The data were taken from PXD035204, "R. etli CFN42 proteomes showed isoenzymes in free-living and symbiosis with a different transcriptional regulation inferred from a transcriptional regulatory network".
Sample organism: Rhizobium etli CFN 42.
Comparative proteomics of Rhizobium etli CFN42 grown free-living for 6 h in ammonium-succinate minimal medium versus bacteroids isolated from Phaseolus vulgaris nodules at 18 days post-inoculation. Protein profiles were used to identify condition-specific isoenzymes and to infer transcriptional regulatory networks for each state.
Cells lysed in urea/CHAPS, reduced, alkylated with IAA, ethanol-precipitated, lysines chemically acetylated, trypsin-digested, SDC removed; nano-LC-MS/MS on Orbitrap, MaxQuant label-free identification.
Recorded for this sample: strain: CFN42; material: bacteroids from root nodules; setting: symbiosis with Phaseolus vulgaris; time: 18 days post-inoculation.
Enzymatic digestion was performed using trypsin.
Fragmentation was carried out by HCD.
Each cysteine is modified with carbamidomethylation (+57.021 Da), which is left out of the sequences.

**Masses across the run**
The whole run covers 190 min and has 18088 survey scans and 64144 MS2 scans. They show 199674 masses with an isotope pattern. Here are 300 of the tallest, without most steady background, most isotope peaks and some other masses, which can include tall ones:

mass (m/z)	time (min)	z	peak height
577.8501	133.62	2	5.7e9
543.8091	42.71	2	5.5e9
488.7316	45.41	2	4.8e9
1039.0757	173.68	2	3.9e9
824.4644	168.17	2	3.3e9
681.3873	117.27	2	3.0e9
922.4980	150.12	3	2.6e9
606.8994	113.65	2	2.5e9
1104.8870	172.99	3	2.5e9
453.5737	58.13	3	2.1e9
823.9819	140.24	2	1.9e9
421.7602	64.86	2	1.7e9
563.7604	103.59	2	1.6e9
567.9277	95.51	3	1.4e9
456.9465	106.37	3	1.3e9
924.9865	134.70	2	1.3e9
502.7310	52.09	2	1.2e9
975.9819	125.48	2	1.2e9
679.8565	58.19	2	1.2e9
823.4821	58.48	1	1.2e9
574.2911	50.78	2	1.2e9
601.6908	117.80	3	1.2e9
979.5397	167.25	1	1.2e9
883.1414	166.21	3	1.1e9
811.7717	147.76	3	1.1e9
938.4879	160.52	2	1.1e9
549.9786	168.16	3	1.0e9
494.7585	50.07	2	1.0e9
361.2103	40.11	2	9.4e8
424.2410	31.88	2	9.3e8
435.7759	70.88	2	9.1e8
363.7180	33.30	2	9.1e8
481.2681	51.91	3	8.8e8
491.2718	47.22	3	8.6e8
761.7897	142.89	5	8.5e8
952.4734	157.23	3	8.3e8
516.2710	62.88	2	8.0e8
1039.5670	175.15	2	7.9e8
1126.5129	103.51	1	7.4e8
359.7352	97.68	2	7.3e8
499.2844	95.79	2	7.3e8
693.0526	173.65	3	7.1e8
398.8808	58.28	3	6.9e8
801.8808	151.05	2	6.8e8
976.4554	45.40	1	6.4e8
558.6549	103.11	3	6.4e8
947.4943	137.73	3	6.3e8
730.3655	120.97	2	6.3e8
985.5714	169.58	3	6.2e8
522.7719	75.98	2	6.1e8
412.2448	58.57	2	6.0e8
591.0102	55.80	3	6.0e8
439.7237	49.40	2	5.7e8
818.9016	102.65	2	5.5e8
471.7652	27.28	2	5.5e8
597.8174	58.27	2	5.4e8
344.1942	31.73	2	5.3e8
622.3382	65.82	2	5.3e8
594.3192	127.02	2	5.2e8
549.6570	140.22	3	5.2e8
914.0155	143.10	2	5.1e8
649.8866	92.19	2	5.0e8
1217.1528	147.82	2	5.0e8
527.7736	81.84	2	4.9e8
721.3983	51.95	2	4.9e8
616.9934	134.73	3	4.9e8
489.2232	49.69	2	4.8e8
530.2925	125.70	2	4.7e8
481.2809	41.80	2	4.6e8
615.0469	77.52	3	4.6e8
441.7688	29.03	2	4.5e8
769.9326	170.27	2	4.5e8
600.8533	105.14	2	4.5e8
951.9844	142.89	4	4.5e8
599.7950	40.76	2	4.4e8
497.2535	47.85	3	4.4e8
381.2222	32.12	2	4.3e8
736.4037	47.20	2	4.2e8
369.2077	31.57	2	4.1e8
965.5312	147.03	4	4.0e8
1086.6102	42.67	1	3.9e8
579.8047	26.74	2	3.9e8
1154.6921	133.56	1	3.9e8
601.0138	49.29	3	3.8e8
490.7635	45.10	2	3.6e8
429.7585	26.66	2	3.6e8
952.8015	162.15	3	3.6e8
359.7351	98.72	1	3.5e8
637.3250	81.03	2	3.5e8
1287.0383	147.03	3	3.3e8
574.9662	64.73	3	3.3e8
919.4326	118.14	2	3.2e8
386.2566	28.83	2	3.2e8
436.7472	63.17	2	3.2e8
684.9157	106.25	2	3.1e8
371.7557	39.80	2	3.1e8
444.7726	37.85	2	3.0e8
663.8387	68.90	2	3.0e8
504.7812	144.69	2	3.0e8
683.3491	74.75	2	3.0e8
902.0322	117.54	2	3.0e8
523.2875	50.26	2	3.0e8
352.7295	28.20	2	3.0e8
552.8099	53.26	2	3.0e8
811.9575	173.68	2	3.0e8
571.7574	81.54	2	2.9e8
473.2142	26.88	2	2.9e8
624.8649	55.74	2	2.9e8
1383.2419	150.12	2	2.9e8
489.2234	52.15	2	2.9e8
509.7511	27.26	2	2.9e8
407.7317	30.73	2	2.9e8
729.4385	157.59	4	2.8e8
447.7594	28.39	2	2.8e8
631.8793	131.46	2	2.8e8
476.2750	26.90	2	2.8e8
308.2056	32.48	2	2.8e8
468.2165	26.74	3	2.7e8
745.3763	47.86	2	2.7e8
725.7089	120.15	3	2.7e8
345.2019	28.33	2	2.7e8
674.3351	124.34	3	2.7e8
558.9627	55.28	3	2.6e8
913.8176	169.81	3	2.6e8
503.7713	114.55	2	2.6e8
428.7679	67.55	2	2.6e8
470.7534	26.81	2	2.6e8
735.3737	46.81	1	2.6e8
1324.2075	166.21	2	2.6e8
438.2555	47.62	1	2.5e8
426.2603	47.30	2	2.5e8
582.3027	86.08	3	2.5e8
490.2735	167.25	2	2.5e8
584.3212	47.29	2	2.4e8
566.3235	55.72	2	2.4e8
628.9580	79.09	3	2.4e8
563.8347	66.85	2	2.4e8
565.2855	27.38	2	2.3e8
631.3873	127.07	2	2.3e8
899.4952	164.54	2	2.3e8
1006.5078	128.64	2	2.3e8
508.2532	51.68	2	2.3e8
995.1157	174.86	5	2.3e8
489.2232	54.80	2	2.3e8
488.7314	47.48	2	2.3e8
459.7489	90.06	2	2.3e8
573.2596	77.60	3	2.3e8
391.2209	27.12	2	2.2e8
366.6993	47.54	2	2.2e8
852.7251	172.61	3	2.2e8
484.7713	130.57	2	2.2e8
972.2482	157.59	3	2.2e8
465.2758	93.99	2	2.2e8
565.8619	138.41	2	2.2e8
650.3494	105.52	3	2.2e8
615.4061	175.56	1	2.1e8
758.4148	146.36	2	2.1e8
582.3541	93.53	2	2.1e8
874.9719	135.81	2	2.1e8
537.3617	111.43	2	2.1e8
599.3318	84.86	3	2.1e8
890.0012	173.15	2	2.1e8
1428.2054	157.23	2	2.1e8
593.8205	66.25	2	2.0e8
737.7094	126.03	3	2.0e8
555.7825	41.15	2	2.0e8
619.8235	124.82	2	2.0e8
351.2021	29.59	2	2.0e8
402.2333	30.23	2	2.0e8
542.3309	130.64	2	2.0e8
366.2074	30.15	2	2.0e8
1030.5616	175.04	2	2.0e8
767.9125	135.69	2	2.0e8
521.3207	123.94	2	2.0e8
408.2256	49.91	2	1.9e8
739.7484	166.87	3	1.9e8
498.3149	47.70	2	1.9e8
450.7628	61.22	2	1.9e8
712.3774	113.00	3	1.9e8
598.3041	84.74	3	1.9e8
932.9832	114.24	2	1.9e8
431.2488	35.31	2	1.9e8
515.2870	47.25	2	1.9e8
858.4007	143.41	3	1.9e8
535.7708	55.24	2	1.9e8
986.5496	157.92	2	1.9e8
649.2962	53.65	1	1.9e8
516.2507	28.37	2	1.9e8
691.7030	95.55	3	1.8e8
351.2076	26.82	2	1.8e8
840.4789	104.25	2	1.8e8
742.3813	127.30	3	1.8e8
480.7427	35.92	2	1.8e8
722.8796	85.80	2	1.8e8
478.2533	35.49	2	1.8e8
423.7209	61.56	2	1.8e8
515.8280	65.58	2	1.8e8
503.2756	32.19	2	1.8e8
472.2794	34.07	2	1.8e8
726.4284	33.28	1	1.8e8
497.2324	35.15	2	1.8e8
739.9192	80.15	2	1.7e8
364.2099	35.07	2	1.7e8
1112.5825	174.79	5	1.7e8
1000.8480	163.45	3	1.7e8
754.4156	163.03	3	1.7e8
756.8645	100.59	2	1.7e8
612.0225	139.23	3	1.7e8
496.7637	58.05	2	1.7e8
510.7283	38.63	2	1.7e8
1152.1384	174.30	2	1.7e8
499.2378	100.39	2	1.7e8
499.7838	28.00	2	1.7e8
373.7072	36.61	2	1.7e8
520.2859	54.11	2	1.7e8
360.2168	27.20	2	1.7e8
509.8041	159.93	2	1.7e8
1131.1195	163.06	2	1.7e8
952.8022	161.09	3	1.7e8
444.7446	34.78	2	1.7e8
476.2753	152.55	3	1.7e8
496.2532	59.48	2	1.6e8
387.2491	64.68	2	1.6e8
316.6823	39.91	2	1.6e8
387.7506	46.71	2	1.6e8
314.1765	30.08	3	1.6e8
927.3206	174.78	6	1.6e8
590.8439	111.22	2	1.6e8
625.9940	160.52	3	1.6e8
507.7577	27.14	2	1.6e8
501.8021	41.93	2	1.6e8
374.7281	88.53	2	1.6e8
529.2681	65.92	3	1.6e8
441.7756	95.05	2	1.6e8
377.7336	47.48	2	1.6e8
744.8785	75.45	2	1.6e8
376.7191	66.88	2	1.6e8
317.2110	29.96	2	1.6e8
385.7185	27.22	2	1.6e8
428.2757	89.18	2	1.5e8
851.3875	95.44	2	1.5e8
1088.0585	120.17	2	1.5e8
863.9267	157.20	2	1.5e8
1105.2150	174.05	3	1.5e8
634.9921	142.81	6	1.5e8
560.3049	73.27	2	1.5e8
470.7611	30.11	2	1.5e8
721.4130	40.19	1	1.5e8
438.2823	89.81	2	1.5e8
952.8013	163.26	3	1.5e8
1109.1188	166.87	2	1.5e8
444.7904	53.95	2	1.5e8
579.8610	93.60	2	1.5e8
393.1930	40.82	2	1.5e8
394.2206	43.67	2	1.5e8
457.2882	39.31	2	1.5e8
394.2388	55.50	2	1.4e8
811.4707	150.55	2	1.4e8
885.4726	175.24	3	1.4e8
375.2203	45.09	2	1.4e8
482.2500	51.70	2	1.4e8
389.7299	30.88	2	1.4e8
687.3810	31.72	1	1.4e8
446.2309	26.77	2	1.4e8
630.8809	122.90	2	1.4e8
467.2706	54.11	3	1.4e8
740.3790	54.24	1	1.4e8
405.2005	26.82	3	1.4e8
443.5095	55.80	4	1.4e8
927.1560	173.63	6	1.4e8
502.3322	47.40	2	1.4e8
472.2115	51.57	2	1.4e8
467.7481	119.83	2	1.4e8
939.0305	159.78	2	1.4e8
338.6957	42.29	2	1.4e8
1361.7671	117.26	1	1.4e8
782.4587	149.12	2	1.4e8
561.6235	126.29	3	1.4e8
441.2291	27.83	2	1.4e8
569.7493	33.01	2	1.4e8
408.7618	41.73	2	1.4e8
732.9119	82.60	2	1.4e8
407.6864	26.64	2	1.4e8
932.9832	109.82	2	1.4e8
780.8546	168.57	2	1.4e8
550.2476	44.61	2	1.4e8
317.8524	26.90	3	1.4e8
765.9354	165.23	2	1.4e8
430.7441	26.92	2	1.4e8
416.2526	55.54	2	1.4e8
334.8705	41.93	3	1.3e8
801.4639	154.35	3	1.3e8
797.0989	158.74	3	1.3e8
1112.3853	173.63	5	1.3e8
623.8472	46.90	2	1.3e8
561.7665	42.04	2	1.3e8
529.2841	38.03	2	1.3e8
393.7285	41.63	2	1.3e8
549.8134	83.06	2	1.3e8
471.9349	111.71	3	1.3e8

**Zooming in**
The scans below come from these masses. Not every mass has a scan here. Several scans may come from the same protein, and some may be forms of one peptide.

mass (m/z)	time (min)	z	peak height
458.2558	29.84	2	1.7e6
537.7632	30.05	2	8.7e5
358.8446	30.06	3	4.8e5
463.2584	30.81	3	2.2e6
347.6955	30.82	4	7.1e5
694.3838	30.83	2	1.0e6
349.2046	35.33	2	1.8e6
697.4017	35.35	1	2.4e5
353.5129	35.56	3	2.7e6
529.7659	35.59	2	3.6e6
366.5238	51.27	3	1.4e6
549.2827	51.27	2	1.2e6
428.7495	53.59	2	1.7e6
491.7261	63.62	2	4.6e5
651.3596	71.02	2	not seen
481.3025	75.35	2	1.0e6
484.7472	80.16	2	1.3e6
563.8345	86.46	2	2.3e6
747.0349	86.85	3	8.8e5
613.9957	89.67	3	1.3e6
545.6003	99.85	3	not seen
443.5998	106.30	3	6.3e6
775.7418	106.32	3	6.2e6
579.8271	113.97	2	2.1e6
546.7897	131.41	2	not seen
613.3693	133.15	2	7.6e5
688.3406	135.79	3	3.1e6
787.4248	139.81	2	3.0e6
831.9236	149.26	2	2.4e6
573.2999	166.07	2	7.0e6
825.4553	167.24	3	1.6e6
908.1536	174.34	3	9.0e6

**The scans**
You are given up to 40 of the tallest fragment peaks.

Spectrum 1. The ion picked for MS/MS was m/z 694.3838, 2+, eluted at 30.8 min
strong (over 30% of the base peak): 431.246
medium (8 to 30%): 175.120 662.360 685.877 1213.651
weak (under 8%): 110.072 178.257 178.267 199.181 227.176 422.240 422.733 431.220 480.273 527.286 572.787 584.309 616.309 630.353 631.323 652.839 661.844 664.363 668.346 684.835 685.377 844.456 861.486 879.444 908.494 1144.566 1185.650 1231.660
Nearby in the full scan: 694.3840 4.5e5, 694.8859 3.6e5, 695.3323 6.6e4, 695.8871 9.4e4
Labelled peaks: 175.120 -> y1; 480.273 -> y4; 861.486 -> y7; 431.246 -> y7++; 227.176 -> b2; 527.286 -> b5; 908.494 -> b8; 1213.651 -> b11; 844.456 -> y7-NH3; 422.733 -> y7-NH3++; 1144.566 -> y10-NH3; 572.787 -> y10-NH3++; 199.181 -> a2; 1185.650 -> a11; 685.377 -> p-H2O++; 685.877 -> p-NH3++; 110.072 -> imm. H
Peptide matches: {"LIANDPQRPAHR": "90%"}

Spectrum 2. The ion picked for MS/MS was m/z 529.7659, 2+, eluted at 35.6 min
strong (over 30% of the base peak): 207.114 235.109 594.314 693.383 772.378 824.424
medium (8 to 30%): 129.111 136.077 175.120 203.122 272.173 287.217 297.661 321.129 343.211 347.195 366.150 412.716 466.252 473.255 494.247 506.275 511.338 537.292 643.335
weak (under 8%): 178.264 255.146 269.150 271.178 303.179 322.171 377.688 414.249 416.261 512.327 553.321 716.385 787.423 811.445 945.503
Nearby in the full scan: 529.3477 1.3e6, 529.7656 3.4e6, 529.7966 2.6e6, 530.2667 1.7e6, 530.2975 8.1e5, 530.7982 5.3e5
Labelled peaks: 175.120 -> y1; 303.179 -> y2; 537.292 -> y4; 269.150 -> y4++; 594.314 -> y5; 297.661 -> y5++; 693.383 -> y6; 347.195 -> y6++; 824.424 -> y7; 412.716 -> y7++; 494.247 -> y8++; 235.109 -> b2; 366.150 -> b3; 207.114 -> a2; 136.077 -> imm. Y
Peptide matches: {"AYMVGPHQR": "99%"}

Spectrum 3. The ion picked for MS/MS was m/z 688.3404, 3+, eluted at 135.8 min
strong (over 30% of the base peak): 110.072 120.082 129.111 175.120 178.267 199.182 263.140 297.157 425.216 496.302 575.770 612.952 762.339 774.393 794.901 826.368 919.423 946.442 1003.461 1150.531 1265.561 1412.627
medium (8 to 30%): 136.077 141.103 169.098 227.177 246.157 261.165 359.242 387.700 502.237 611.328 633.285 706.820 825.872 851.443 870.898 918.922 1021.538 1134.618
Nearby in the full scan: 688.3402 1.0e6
Labelled peaks: 175.120 -> y1; 246.157 -> y2; 359.242 -> y3; 496.302 -> y4; 611.328 -> y5; 774.393 -> y6; 387.700 -> y6++; 946.442 -> y8; 1003.461 -> y9; 502.237 -> y9++; 1150.531 -> y10; 575.770 -> y10++; 1265.561 -> y11; 633.285 -> y11++; 1412.627 -> y12; 706.820 -> y12++; 918.922 -> y16++; 612.952 -> y16+++; 227.177 -> b2; 762.339 -> y13-NH3++; 825.872 -> y14-H2O++; 826.368 -> y14-NH3++; 199.182 -> a2; 141.103 -> PA-CO internal; 169.098 -> PA internal; 297.157 -> PAQ internal; 425.216 -> PAQQ internal; 110.072 -> imm. H; 120.082 -> imm. F; 136.077 -> imm. Y; 919.423 -> y16++ iso1
Peptide matches: {"LIPAQQFDFGGDYDHLAR": "99%"}

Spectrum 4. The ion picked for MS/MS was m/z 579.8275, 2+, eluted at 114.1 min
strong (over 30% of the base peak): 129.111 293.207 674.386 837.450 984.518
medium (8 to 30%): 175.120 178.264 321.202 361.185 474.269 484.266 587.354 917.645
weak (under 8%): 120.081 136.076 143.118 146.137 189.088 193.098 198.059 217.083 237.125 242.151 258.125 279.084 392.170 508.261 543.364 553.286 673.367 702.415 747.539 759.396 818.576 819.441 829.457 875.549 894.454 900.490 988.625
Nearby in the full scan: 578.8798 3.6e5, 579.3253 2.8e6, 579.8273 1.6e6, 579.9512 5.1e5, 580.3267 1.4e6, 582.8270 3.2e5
Labelled peaks: no ion series assigned
Peptide matches: none found

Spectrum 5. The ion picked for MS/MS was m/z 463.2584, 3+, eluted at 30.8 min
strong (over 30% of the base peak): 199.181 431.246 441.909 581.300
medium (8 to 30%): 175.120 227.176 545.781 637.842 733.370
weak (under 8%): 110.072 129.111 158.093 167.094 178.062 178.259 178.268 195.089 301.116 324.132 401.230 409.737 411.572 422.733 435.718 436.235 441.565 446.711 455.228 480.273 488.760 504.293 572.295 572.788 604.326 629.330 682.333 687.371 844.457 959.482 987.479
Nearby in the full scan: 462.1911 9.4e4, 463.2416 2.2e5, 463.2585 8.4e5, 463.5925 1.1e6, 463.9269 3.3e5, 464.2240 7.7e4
The same neutral mass as scan 1, in a different charge state and at about the same time. Shared peaks include scan 1's b2, y1, y4 and y7++.
Labelled peaks: 175.120 -> y1; 480.273 -> y4; 431.246 -> y7++; 488.760 -> y8++; 545.781 -> y9++; 581.300 -> y10++; 637.842 -> y11++; 227.176 -> b2; 158.093 -> y1-NH3; 844.457 -> y7-NH3; 422.733 -> y7-NH3++; 959.482 -> y8-NH3; 572.295 -> y10-H2O++; 572.788 -> y10-NH3++; 629.330 -> y11-NH3++; 199.181 -> a2; 301.116 -> AND internal; 687.371 -> PQRPAH internal; 110.072 -> imm. H
Peptide matches: {"LIANDPQRPAHR": "99%"}

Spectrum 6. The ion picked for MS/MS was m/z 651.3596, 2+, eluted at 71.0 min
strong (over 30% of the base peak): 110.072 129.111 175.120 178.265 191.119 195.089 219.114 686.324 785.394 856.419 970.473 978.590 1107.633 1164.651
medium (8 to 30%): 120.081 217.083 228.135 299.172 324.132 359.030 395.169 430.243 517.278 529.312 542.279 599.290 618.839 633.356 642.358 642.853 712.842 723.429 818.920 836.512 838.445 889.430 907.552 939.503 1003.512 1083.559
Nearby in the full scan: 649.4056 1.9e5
Labelled peaks: 175.120 -> y1; 723.429 -> y6; 836.512 -> y7; 907.552 -> y8; 978.590 -> y9; 1107.633 -> y10; 1164.651 -> y11; 195.089 -> b2; 324.132 -> b3; 395.169 -> b4; 642.358 -> p-H2O++; 642.853 -> p-NH3++; 299.172 -> AIN internal; 110.072 -> imm. H
Peptide matches: {"HGEAAINALLHR": "99%"}

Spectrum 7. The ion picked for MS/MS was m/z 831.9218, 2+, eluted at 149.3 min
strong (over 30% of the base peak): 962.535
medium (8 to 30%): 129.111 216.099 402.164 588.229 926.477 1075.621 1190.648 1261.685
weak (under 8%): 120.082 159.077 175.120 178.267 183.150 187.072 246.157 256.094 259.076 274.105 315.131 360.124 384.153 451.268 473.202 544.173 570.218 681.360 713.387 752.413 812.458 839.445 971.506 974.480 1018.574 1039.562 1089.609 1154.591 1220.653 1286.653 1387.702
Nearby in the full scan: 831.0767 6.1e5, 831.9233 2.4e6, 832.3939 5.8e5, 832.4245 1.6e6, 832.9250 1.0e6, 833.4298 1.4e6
Labelled peaks: 175.120 -> y1; 451.268 -> y3; 681.360 -> y5; 962.535 -> y8; 1075.621 -> y9; 1190.648 -> y10; 1261.685 -> y11; 187.072 -> b2; 274.105 -> b3; 402.164 -> b4; 473.202 -> b5; 588.229 -> b6; 256.094 -> b3-H2O; 384.153 -> b4-H2O; 570.218 -> b6-H2O; 159.077 -> a2; 216.099 -> SQ internal; 315.131 -> QAD internal
Peptide matches: {"DASQADIPAITEIYR": "99%"}

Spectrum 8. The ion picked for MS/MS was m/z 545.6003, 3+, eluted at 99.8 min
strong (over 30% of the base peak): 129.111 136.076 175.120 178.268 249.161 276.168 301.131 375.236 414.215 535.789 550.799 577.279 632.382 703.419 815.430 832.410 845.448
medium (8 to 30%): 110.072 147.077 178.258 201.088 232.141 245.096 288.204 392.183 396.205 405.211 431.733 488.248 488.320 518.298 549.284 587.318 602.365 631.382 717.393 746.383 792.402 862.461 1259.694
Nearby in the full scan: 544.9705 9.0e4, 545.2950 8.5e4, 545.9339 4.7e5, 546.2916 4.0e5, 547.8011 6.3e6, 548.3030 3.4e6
Labelled peaks: 175.120 -> y1; 288.204 -> y2; 375.236 -> y3; 488.320 -> y4; 602.365 -> y5; 717.393 -> y6; 301.131 -> b2; 414.215 -> b3; 577.279 -> b4; 396.205 -> b3-H2O; 549.284 -> a4; 110.072 -> imm. H; 136.076 -> imm. Y
Peptide matches: {"HYLYPEDDNLSLR": "99%"}

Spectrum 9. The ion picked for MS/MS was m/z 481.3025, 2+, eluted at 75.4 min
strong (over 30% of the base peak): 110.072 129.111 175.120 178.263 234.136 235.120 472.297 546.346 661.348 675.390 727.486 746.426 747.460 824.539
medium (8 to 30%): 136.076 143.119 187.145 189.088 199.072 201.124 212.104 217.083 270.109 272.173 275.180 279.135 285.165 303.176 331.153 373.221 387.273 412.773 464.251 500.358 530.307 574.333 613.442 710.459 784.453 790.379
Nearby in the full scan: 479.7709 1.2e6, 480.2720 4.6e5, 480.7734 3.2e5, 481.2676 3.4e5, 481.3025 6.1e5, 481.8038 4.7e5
Labelled peaks: 175.120 -> y1; 387.273 -> y3; 500.358 -> y4; 613.442 -> y5; 727.486 -> y6; 824.539 -> y7; 412.773 -> y7++; 235.120 -> b2; 710.459 -> y6-NH3; 331.153 -> b3-H2O; 472.297 -> p-H2O++; 212.104 -> PN internal; 110.072 -> imm. H
Peptide matches: {"HPNLLVLR": "99%"}

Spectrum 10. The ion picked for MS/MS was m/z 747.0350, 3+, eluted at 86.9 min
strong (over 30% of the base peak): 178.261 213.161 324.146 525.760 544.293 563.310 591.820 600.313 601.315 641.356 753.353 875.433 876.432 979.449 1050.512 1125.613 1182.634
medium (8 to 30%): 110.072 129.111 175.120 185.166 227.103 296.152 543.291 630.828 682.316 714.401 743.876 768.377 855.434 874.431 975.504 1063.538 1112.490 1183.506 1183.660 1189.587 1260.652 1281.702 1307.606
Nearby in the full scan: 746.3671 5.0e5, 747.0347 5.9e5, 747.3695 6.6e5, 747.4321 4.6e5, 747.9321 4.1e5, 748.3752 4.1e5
Labelled peaks: 175.120 -> y1; 768.377 -> y7; 1050.512 -> y10; 525.760 -> y10++; 1260.652 -> y12; 630.828 -> y12++; 743.876 -> y14++; 324.146 -> b2; 682.316 -> b5; 753.353 -> b6; 979.449 -> b8; 1189.587 -> b10; 296.152 -> a2; 110.072 -> imm. H
Peptide matches: {"HWQMVAPEPLPGQHSNPASR": "90%"}

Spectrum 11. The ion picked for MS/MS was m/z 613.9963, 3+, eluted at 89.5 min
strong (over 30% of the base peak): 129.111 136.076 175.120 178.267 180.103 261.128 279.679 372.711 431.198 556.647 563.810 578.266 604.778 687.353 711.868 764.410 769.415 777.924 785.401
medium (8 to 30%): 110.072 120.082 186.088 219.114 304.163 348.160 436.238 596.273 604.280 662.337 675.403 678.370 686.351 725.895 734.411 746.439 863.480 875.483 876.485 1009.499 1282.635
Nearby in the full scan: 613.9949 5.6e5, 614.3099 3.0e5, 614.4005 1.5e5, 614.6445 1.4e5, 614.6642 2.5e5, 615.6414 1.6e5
Labelled peaks: 175.120 -> y1; 279.679 -> y4++; 372.711 -> y6++; 563.810 -> y9++; 734.411 -> y12++; 777.924 -> y13++; 556.647 -> y14+++; 1282.635 -> b12; 725.895 -> y12-NH3++; 769.415 -> y13-NH3++
Peptide matches: {"GDISLLDRPEADLNRR": "90%"}

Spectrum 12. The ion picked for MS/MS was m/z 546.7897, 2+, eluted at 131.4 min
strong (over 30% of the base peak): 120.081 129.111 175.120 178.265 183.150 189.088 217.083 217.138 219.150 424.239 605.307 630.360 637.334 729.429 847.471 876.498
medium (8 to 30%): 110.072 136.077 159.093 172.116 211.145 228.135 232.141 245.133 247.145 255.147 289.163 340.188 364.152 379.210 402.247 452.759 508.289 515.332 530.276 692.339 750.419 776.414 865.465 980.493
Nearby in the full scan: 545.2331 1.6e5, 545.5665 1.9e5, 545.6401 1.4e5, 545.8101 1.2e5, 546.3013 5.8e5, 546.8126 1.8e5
Labelled peaks: 175.120 -> y1; 232.141 -> y2; 289.163 -> y3; 402.247 -> y4; 515.332 -> y5; 630.360 -> y6; 729.429 -> y7; 876.498 -> y8; 217.083 -> b2; 364.152 -> b3; 189.088 -> a2; 228.135 -> LGG internal; 120.081 -> imm. F
Peptide matches: {"SEFVDLLGGR": "99%"}

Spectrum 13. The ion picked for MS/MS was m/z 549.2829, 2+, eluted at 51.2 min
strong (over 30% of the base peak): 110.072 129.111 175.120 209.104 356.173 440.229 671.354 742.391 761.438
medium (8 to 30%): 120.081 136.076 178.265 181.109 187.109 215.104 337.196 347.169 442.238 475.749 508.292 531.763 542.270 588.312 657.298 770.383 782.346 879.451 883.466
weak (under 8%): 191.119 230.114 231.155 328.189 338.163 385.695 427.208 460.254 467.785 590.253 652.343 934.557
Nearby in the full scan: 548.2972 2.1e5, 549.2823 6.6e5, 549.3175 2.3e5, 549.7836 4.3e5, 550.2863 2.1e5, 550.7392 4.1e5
Labelled peaks: 175.120 -> y1; 508.292 -> y4; 671.354 -> y5; 742.391 -> y6; 879.451 -> y7; 440.229 -> y7++; 475.749 -> y8++; 356.173 -> b3; 427.208 -> b4; 338.163 -> b3-H2O; 191.119 -> a2; 181.109 -> AH-CO internal; 209.104 -> AH internal; 110.072 -> imm. H; 120.081 -> imm. F; 136.076 -> imm. Y
Peptide matches: {"FAHAYAYVR": "99%"}

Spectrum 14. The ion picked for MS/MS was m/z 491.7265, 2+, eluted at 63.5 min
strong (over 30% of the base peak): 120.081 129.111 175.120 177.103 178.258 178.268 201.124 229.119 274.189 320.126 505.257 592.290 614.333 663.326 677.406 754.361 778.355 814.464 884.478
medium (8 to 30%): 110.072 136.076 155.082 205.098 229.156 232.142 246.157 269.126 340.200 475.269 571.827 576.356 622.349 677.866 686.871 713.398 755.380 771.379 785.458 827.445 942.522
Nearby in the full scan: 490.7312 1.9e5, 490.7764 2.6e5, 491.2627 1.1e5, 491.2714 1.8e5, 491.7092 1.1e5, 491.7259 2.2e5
Labelled peaks: 175.120 -> y1; 505.257 -> y4; 592.290 -> y5; 663.326 -> y6; 778.355 -> y7; 205.098 -> b2; 320.126 -> b3; 177.103 -> a2; 120.081 -> imm. F
Peptide matches: {"GFDASGICR": "99%"}

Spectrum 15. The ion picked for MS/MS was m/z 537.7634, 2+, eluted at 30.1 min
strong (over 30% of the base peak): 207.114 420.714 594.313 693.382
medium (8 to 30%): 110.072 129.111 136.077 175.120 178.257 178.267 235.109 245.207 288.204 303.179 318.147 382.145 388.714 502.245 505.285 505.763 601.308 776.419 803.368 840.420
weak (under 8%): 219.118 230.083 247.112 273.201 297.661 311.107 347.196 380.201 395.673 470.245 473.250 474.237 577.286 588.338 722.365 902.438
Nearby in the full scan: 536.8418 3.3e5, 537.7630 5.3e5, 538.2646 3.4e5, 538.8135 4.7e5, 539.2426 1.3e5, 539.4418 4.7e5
Relative to scan 2, this peptide measures about 16.00 Da heavier. Shared peaks include scan 2's b2, y1, y2, y5, y5++, y6 and y6++. Shifted by that mass, divided by the ion's charge: scan 2's b3 to 382.145, y7 to 840.420, y7++ to 420.714, y8++ to 502.245.
Labelled peaks: 175.120 -> y1; 303.179 -> y2; 594.313 -> y5; 297.661 -> y5++; 693.382 -> y6; 347.196 -> y6++; 840.420 -> y7; 420.714 -> y7++; 502.245 -> y8++; 235.109 -> b2; 382.145 -> b3; 577.286 -> y5-NH3; 776.419 -> y7-CH4SO; 388.714 -> y7-CH4SO++; 470.245 -> y8-CH4SO++; 318.147 -> b3-CH4SO; 474.237 -> b5-CH4SO; 207.114 -> a2; 505.763 -> p-CH4SO++; 219.118 -> M[Oxidation]V-CO internal; 247.112 -> M[Oxidation]V internal; 311.107 -> YM[Oxidation] internal; 110.072 -> imm. H; 136.077 -> imm. Y
Peptide matches: {"AYM[Oxidation]VGPHQR": "99%"}

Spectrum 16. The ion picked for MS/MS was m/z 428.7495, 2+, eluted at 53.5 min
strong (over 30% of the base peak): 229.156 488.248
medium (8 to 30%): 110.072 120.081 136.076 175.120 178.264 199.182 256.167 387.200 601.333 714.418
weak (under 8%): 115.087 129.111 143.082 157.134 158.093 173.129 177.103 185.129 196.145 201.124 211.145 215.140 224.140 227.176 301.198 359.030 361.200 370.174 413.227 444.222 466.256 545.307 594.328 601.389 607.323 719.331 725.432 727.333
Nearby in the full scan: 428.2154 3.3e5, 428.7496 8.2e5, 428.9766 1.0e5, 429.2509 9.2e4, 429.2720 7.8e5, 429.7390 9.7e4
Labelled peaks: 175.120 -> y1; 387.200 -> y3; 488.248 -> y4; 601.333 -> y5; 714.418 -> y6; 143.082 -> b2; 256.167 -> b3; 158.093 -> y1-NH3; 370.174 -> y3-NH3; 115.087 -> a2
Peptide matches: {"AALITPDR": "99%"}

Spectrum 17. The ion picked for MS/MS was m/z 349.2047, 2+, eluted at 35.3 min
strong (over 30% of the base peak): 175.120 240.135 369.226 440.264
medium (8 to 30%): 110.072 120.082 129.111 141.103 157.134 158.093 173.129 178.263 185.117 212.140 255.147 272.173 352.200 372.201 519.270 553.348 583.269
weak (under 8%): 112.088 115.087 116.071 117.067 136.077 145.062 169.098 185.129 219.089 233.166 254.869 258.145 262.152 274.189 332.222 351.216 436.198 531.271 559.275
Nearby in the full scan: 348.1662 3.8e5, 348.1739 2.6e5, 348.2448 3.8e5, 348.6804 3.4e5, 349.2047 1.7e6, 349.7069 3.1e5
Labelled peaks: 175.120 -> y1; 272.173 -> y2; 369.226 -> y3; 440.264 -> y4; 553.348 -> y5; 145.062 -> b2; 258.145 -> b3; 158.093 -> y1-NH3; 255.147 -> y2-NH3; 351.216 -> y3-H2O; 352.200 -> y3-NH3; 240.135 -> b3-H2O; 117.067 -> a2; 141.103 -> AP-CO internal; 157.134 -> IA-CO internal; 169.098 -> AP internal; 185.129 -> IA internal; 112.088 -> imm. R-NH3
Peptide matches: {"GSIAPPR": "90%"}

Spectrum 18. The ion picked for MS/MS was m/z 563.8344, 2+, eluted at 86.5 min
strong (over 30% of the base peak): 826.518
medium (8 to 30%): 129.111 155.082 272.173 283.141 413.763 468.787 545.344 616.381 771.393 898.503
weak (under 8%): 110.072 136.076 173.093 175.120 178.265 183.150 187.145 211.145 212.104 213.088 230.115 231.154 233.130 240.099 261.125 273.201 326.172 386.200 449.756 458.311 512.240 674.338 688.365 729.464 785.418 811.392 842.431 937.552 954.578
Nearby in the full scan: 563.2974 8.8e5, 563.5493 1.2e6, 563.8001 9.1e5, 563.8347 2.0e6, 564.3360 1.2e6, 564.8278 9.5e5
Labelled peaks: 175.120 -> y1; 458.311 -> y4; 545.344 -> y5; 616.381 -> y6; 729.464 -> y7; 826.518 -> y8; 413.763 -> y8++; 954.578 -> y9; 173.093 -> b2; 937.552 -> y9-NH3; 468.787 -> y9-H2O++; 155.082 -> b2-H2O; 283.141 -> b3-H2O; 183.150 -> PL-CO internal; 211.145 -> PL internal; 212.104 -> TQ-H2O internal; 230.115 -> TQ internal
Peptide matches: {"ATQPLASALVR": "99%"}

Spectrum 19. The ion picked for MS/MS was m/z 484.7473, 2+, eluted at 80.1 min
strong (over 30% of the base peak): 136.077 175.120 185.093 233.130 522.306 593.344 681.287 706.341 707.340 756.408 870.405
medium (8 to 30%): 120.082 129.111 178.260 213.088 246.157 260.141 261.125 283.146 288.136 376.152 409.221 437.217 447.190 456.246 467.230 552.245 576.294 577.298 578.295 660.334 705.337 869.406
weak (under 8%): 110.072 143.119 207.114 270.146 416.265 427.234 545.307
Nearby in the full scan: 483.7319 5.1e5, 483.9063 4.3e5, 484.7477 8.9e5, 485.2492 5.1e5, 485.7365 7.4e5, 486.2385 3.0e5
Labelled peaks: 175.120 -> y1; 246.157 -> y2; 409.221 -> y3; 522.306 -> y4; 593.344 -> y5; 756.408 -> y6; 427.234 -> y7++; 213.088 -> b2; 376.152 -> b3; 447.190 -> b4; 185.093 -> a2; 233.130 -> PY-CO internal; 261.125 -> PY internal; 136.077 -> imm. Y
Peptide matches: {"DPYAIYAR": "99%"}

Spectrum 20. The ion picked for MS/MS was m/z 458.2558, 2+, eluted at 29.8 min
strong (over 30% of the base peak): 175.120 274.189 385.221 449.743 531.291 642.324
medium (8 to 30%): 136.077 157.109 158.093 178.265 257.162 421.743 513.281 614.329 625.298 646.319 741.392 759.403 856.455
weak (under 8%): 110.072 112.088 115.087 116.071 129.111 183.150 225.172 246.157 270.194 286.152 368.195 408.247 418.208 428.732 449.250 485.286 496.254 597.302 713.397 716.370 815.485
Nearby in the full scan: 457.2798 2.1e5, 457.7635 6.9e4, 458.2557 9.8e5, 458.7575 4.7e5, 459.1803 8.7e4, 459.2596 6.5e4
Labelled peaks: 175.120 -> y1; 274.189 -> y2; 531.291 -> y5; 646.319 -> y6; 759.403 -> y7; 270.194 -> b2; 385.221 -> b3; 513.281 -> b5; 642.324 -> b6; 741.392 -> b7; 157.109 -> y1-H2O; 158.093 -> y1-NH3; 257.162 -> y2-NH3; 368.195 -> b3-NH3; 496.254 -> b5-NH3; 625.298 -> b6-NH3; 485.286 -> a5; 614.329 -> a6; 713.397 -> a7; 449.250 -> p-H2O++; 449.743 -> p-NH3++; 112.088 -> imm. R-NH3
Peptide matches: {"RIDGAEVR": "99%"}

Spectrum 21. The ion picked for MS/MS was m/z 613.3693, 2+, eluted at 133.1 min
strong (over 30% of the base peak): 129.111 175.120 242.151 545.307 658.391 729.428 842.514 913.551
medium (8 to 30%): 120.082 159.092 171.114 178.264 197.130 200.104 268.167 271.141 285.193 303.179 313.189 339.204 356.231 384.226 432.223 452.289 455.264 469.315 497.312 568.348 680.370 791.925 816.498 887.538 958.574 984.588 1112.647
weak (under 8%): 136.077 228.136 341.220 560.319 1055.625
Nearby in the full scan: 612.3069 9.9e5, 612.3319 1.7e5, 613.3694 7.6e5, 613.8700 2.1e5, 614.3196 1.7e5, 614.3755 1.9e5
Labelled peaks: 175.120 -> y1; 303.179 -> y2; 432.223 -> y3; 545.307 -> y4; 658.391 -> y5; 729.428 -> y6; 842.514 -> y7; 913.551 -> y8; 984.588 -> y9; 1055.625 -> y10; 1112.647 -> y11; 171.114 -> b2; 242.151 -> b3; 313.189 -> b4; 384.226 -> b5; 497.312 -> b6; 568.348 -> b7; 285.193 -> a4; 356.231 -> a5; 469.315 -> a6; 200.104 -> GAA internal; 271.141 -> GAAA internal
Peptide matches: {"LGAAALALIEQR": "99%"}

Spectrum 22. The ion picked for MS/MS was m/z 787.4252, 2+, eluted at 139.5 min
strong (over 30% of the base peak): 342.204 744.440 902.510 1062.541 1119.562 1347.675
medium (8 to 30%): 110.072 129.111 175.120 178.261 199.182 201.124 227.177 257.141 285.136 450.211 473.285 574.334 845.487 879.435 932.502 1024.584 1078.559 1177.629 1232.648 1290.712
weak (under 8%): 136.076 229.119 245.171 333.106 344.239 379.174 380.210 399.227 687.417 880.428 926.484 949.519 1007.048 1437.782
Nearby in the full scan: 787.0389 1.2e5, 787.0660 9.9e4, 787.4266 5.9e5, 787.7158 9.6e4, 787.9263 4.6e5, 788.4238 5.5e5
Labelled peaks: 175.120 -> y1; 473.285 -> y5; 574.334 -> y6; 687.417 -> y7; 744.440 -> y8; 845.487 -> y9; 902.510 -> y10; 1062.541 -> y11; 1119.562 -> y12; 1232.648 -> y13; 1347.675 -> y14; 227.177 -> b2; 342.204 -> b3; 199.182 -> a2; 201.124 -> LD-CO internal; 229.119 -> LD internal; 399.227 -> LDLG internal
Peptide matches: {"LLDLGCGTGLTGGALR": "99%"}
Probable second peptide in the scan: HFLVETVFAGGEIR, 2+, precursor 787.92. Ions: 285.136 -> b2; 949.519 -> y9; 1078.559 -> y10; 1177.629 -> y11; 1290.712 -> y12; 1437.782 -> y13

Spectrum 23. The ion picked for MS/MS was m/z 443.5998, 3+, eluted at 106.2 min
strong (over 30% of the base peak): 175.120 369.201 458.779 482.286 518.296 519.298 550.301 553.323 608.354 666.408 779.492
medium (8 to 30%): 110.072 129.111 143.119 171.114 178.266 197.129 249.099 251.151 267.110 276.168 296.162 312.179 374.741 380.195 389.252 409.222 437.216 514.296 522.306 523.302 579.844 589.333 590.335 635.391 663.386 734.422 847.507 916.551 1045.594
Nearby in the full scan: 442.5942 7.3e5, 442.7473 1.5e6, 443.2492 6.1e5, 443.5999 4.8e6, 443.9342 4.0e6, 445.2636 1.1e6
Labelled peaks: 175.120 -> y1; 312.179 -> y2; 369.201 -> y3; 482.286 -> y4; 553.323 -> y5; 666.408 -> y6; 779.492 -> y7; 916.551 -> y8; 458.779 -> y8++; 1045.594 -> y9; 523.302 -> y9++; 579.844 -> y10++; 608.354 -> y11++; 171.114 -> b2; 550.301 -> b5; 663.386 -> b6; 847.507 -> b8; 514.296 -> y9-H2O++; 143.119 -> a2; 522.306 -> a5; 635.391 -> a6; 249.099 -> EH-H2O internal; 251.151 -> HL internal; 267.110 -> EH internal; 380.195 -> IEH internal; 437.216 -> GIEH internal; 110.072 -> imm. H
Peptide matches: {"LGIEHLLALGHR": "99%"}

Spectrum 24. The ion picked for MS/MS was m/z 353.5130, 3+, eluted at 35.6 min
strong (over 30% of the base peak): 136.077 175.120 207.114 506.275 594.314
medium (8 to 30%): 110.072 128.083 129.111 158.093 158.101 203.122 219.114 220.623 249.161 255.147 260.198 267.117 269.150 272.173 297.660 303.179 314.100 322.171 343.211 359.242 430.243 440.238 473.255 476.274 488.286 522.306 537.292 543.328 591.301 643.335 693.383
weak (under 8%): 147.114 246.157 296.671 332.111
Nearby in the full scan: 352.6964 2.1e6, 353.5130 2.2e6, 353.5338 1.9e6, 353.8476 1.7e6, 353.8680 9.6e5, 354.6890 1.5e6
Labelled peaks: 175.120 -> y1; 303.179 -> y2; 440.238 -> y3; 220.623 -> y3++; 537.292 -> y4; 269.150 -> y4++; 594.314 -> y5; 297.660 -> y5++; 693.383 -> y6; 219.114 -> b2; 158.093 -> y1-NH3; 110.072 -> imm. H
Peptide matches: {"AFM[Oxidation]VGPHQR": "55%", "AYMVGPHQR": "35%"}

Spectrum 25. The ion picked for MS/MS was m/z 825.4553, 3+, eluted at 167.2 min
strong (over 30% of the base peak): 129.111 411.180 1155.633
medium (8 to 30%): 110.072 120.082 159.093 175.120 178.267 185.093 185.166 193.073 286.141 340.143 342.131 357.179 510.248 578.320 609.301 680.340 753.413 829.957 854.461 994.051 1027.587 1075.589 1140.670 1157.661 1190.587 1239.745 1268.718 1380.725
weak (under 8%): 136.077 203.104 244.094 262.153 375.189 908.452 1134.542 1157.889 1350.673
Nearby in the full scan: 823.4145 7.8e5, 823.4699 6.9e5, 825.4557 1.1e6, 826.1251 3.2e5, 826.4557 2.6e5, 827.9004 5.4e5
Labelled peaks: 175.120 -> y1; 1155.633 -> y10; 578.320 -> y10++; 1268.718 -> y11; 829.957 -> y15++; 994.051 -> y18++; 203.104 -> b2; 375.189 -> b4; 185.093 -> b2-H2O; 286.141 -> b3-H2O; 357.179 -> b4-H2O; 110.072 -> imm. H; 120.082 -> imm. F
Peptide matches: {"TTTALSQLGFSVIPSHTNFLLAR": "90%"}

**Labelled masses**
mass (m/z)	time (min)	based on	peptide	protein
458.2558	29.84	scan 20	RIDGAEVR	Probable transcriptional regulator protein, LacI family (Q2JZ08)
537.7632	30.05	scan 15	AYM[Oxidation]VGPHQR	Methyltransferase protein (Q2K7I5)
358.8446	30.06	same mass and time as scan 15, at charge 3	AYM[Oxidation]VGPHQR	Methyltransferase protein (Q2K7I5)
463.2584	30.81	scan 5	LIANDPQRPAHR	Probable transcriptional regulator protein, LacI family (Q2JZ08)
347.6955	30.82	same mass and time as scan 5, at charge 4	LIANDPQRPAHR	Probable transcriptional regulator protein, LacI family (Q2JZ08)
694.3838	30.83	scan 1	LIANDPQRPAHR	Probable transcriptional regulator protein, LacI family (Q2JZ08)
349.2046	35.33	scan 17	GSIAPPR	Probable transcriptional regulator protein, LacI family (Q2JZ08)
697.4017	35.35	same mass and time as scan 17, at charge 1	GSIAPPR	Probable transcriptional regulator protein, LacI family (Q2JZ08)
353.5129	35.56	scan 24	AFM[Oxidation]VGPHQR (uncertain)	-
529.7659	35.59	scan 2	AYMVGPHQR	Methyltransferase protein (Q2K7I5)
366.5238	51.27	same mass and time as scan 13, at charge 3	FAHAYAYVR	Methyltransferase protein (Q2K7I5)
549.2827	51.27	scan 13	FAHAYAYVR	Methyltransferase protein (Q2K7I5)
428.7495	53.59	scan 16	AALITPDR	Hypothetical conserved protein (Q2KE76)
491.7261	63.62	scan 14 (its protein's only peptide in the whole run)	GFDASGICR	Uncharacterized protein (Q2K986) (rests on one peptide)
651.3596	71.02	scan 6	HGEAAINALLHR	Probable transcriptional regulator protein, LacI family (Q2JZ08)
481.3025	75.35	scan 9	HPNLLVLR	hisC
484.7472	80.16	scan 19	DPYAIYAR	Hypothetical conserved protein (Q2KE76)
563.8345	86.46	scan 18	ATQPLASALVR	Hypothetical conserved protein (Q2KE76)
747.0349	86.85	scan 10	HWQMVAPEPLPGQHSNPASR	Hypothetical conserved protein (Q2KE76)
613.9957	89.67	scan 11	GDISLLDRPEADLNRR	Hypothetical conserved protein (Q2KE76)
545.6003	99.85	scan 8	HYLYPEDDNLSLR	hisC
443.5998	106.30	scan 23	LGIEHLLALGHR	Probable transcriptional regulator protein, LacI family (Q2JZ08)
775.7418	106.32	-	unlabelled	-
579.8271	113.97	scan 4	unlabelled	-
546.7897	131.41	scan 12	SEFVDLLGGR	Hypothetical conserved protein (Q2KE76)
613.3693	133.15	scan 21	LGAAALALIEQR	Probable transcriptional regulator protein, LacI family (Q2JZ08)
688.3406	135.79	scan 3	LIPAQQFDFGGDYDHLAR	Hypothetical conserved protein (Q2KE76)
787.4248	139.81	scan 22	LLDLGCGTGLTGGALR	Methyltransferase protein (Q2K7I5)
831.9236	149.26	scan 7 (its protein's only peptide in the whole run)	DASQADIPAITEIYR	Phosphinothricin N-acetyltransferase (Antibiotic resistance) protein (Q2K3A0) (rests on one peptide)
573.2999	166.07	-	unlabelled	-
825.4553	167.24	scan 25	TTTALSQLGFSVIPSHTNFLLAR	hisC
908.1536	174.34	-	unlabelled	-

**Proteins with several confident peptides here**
- Scans 1, 5, 6, 17, 20, 21 and 23: 6 peptides of Probable transcriptional regulator protein, LacI family (RHE_PF00288, Q2JZ08). These scans cover residues 109-116, 173-184, 230-241, 305-328 and 339-345 of its 345 residues.
- Scans 2, 13, 15 and 22: 3 peptides of Methyltransferase protein (RHE_CH02423, Q2K7I5). These scans cover residues 110-125 and 218-235 of its 272 residues.
- Scans 3, 10, 11, 12, 16, 18 and 19: 7 peptides of Hypothetical conserved protein (RHE_CH00027, Q2KE76). These scans cover residues 63-72, 274-293, 312-327, 397-404, 538-548, 793-800 and 1031-1048 of its 1064 residues.
- Scans 8, 9 and 25: 3 peptides of Histidinol-phosphate aminotransferase (hisC, Q8KLC2). These scans cover residues 61-73, 209-216 and 283-305 of its 367 residues.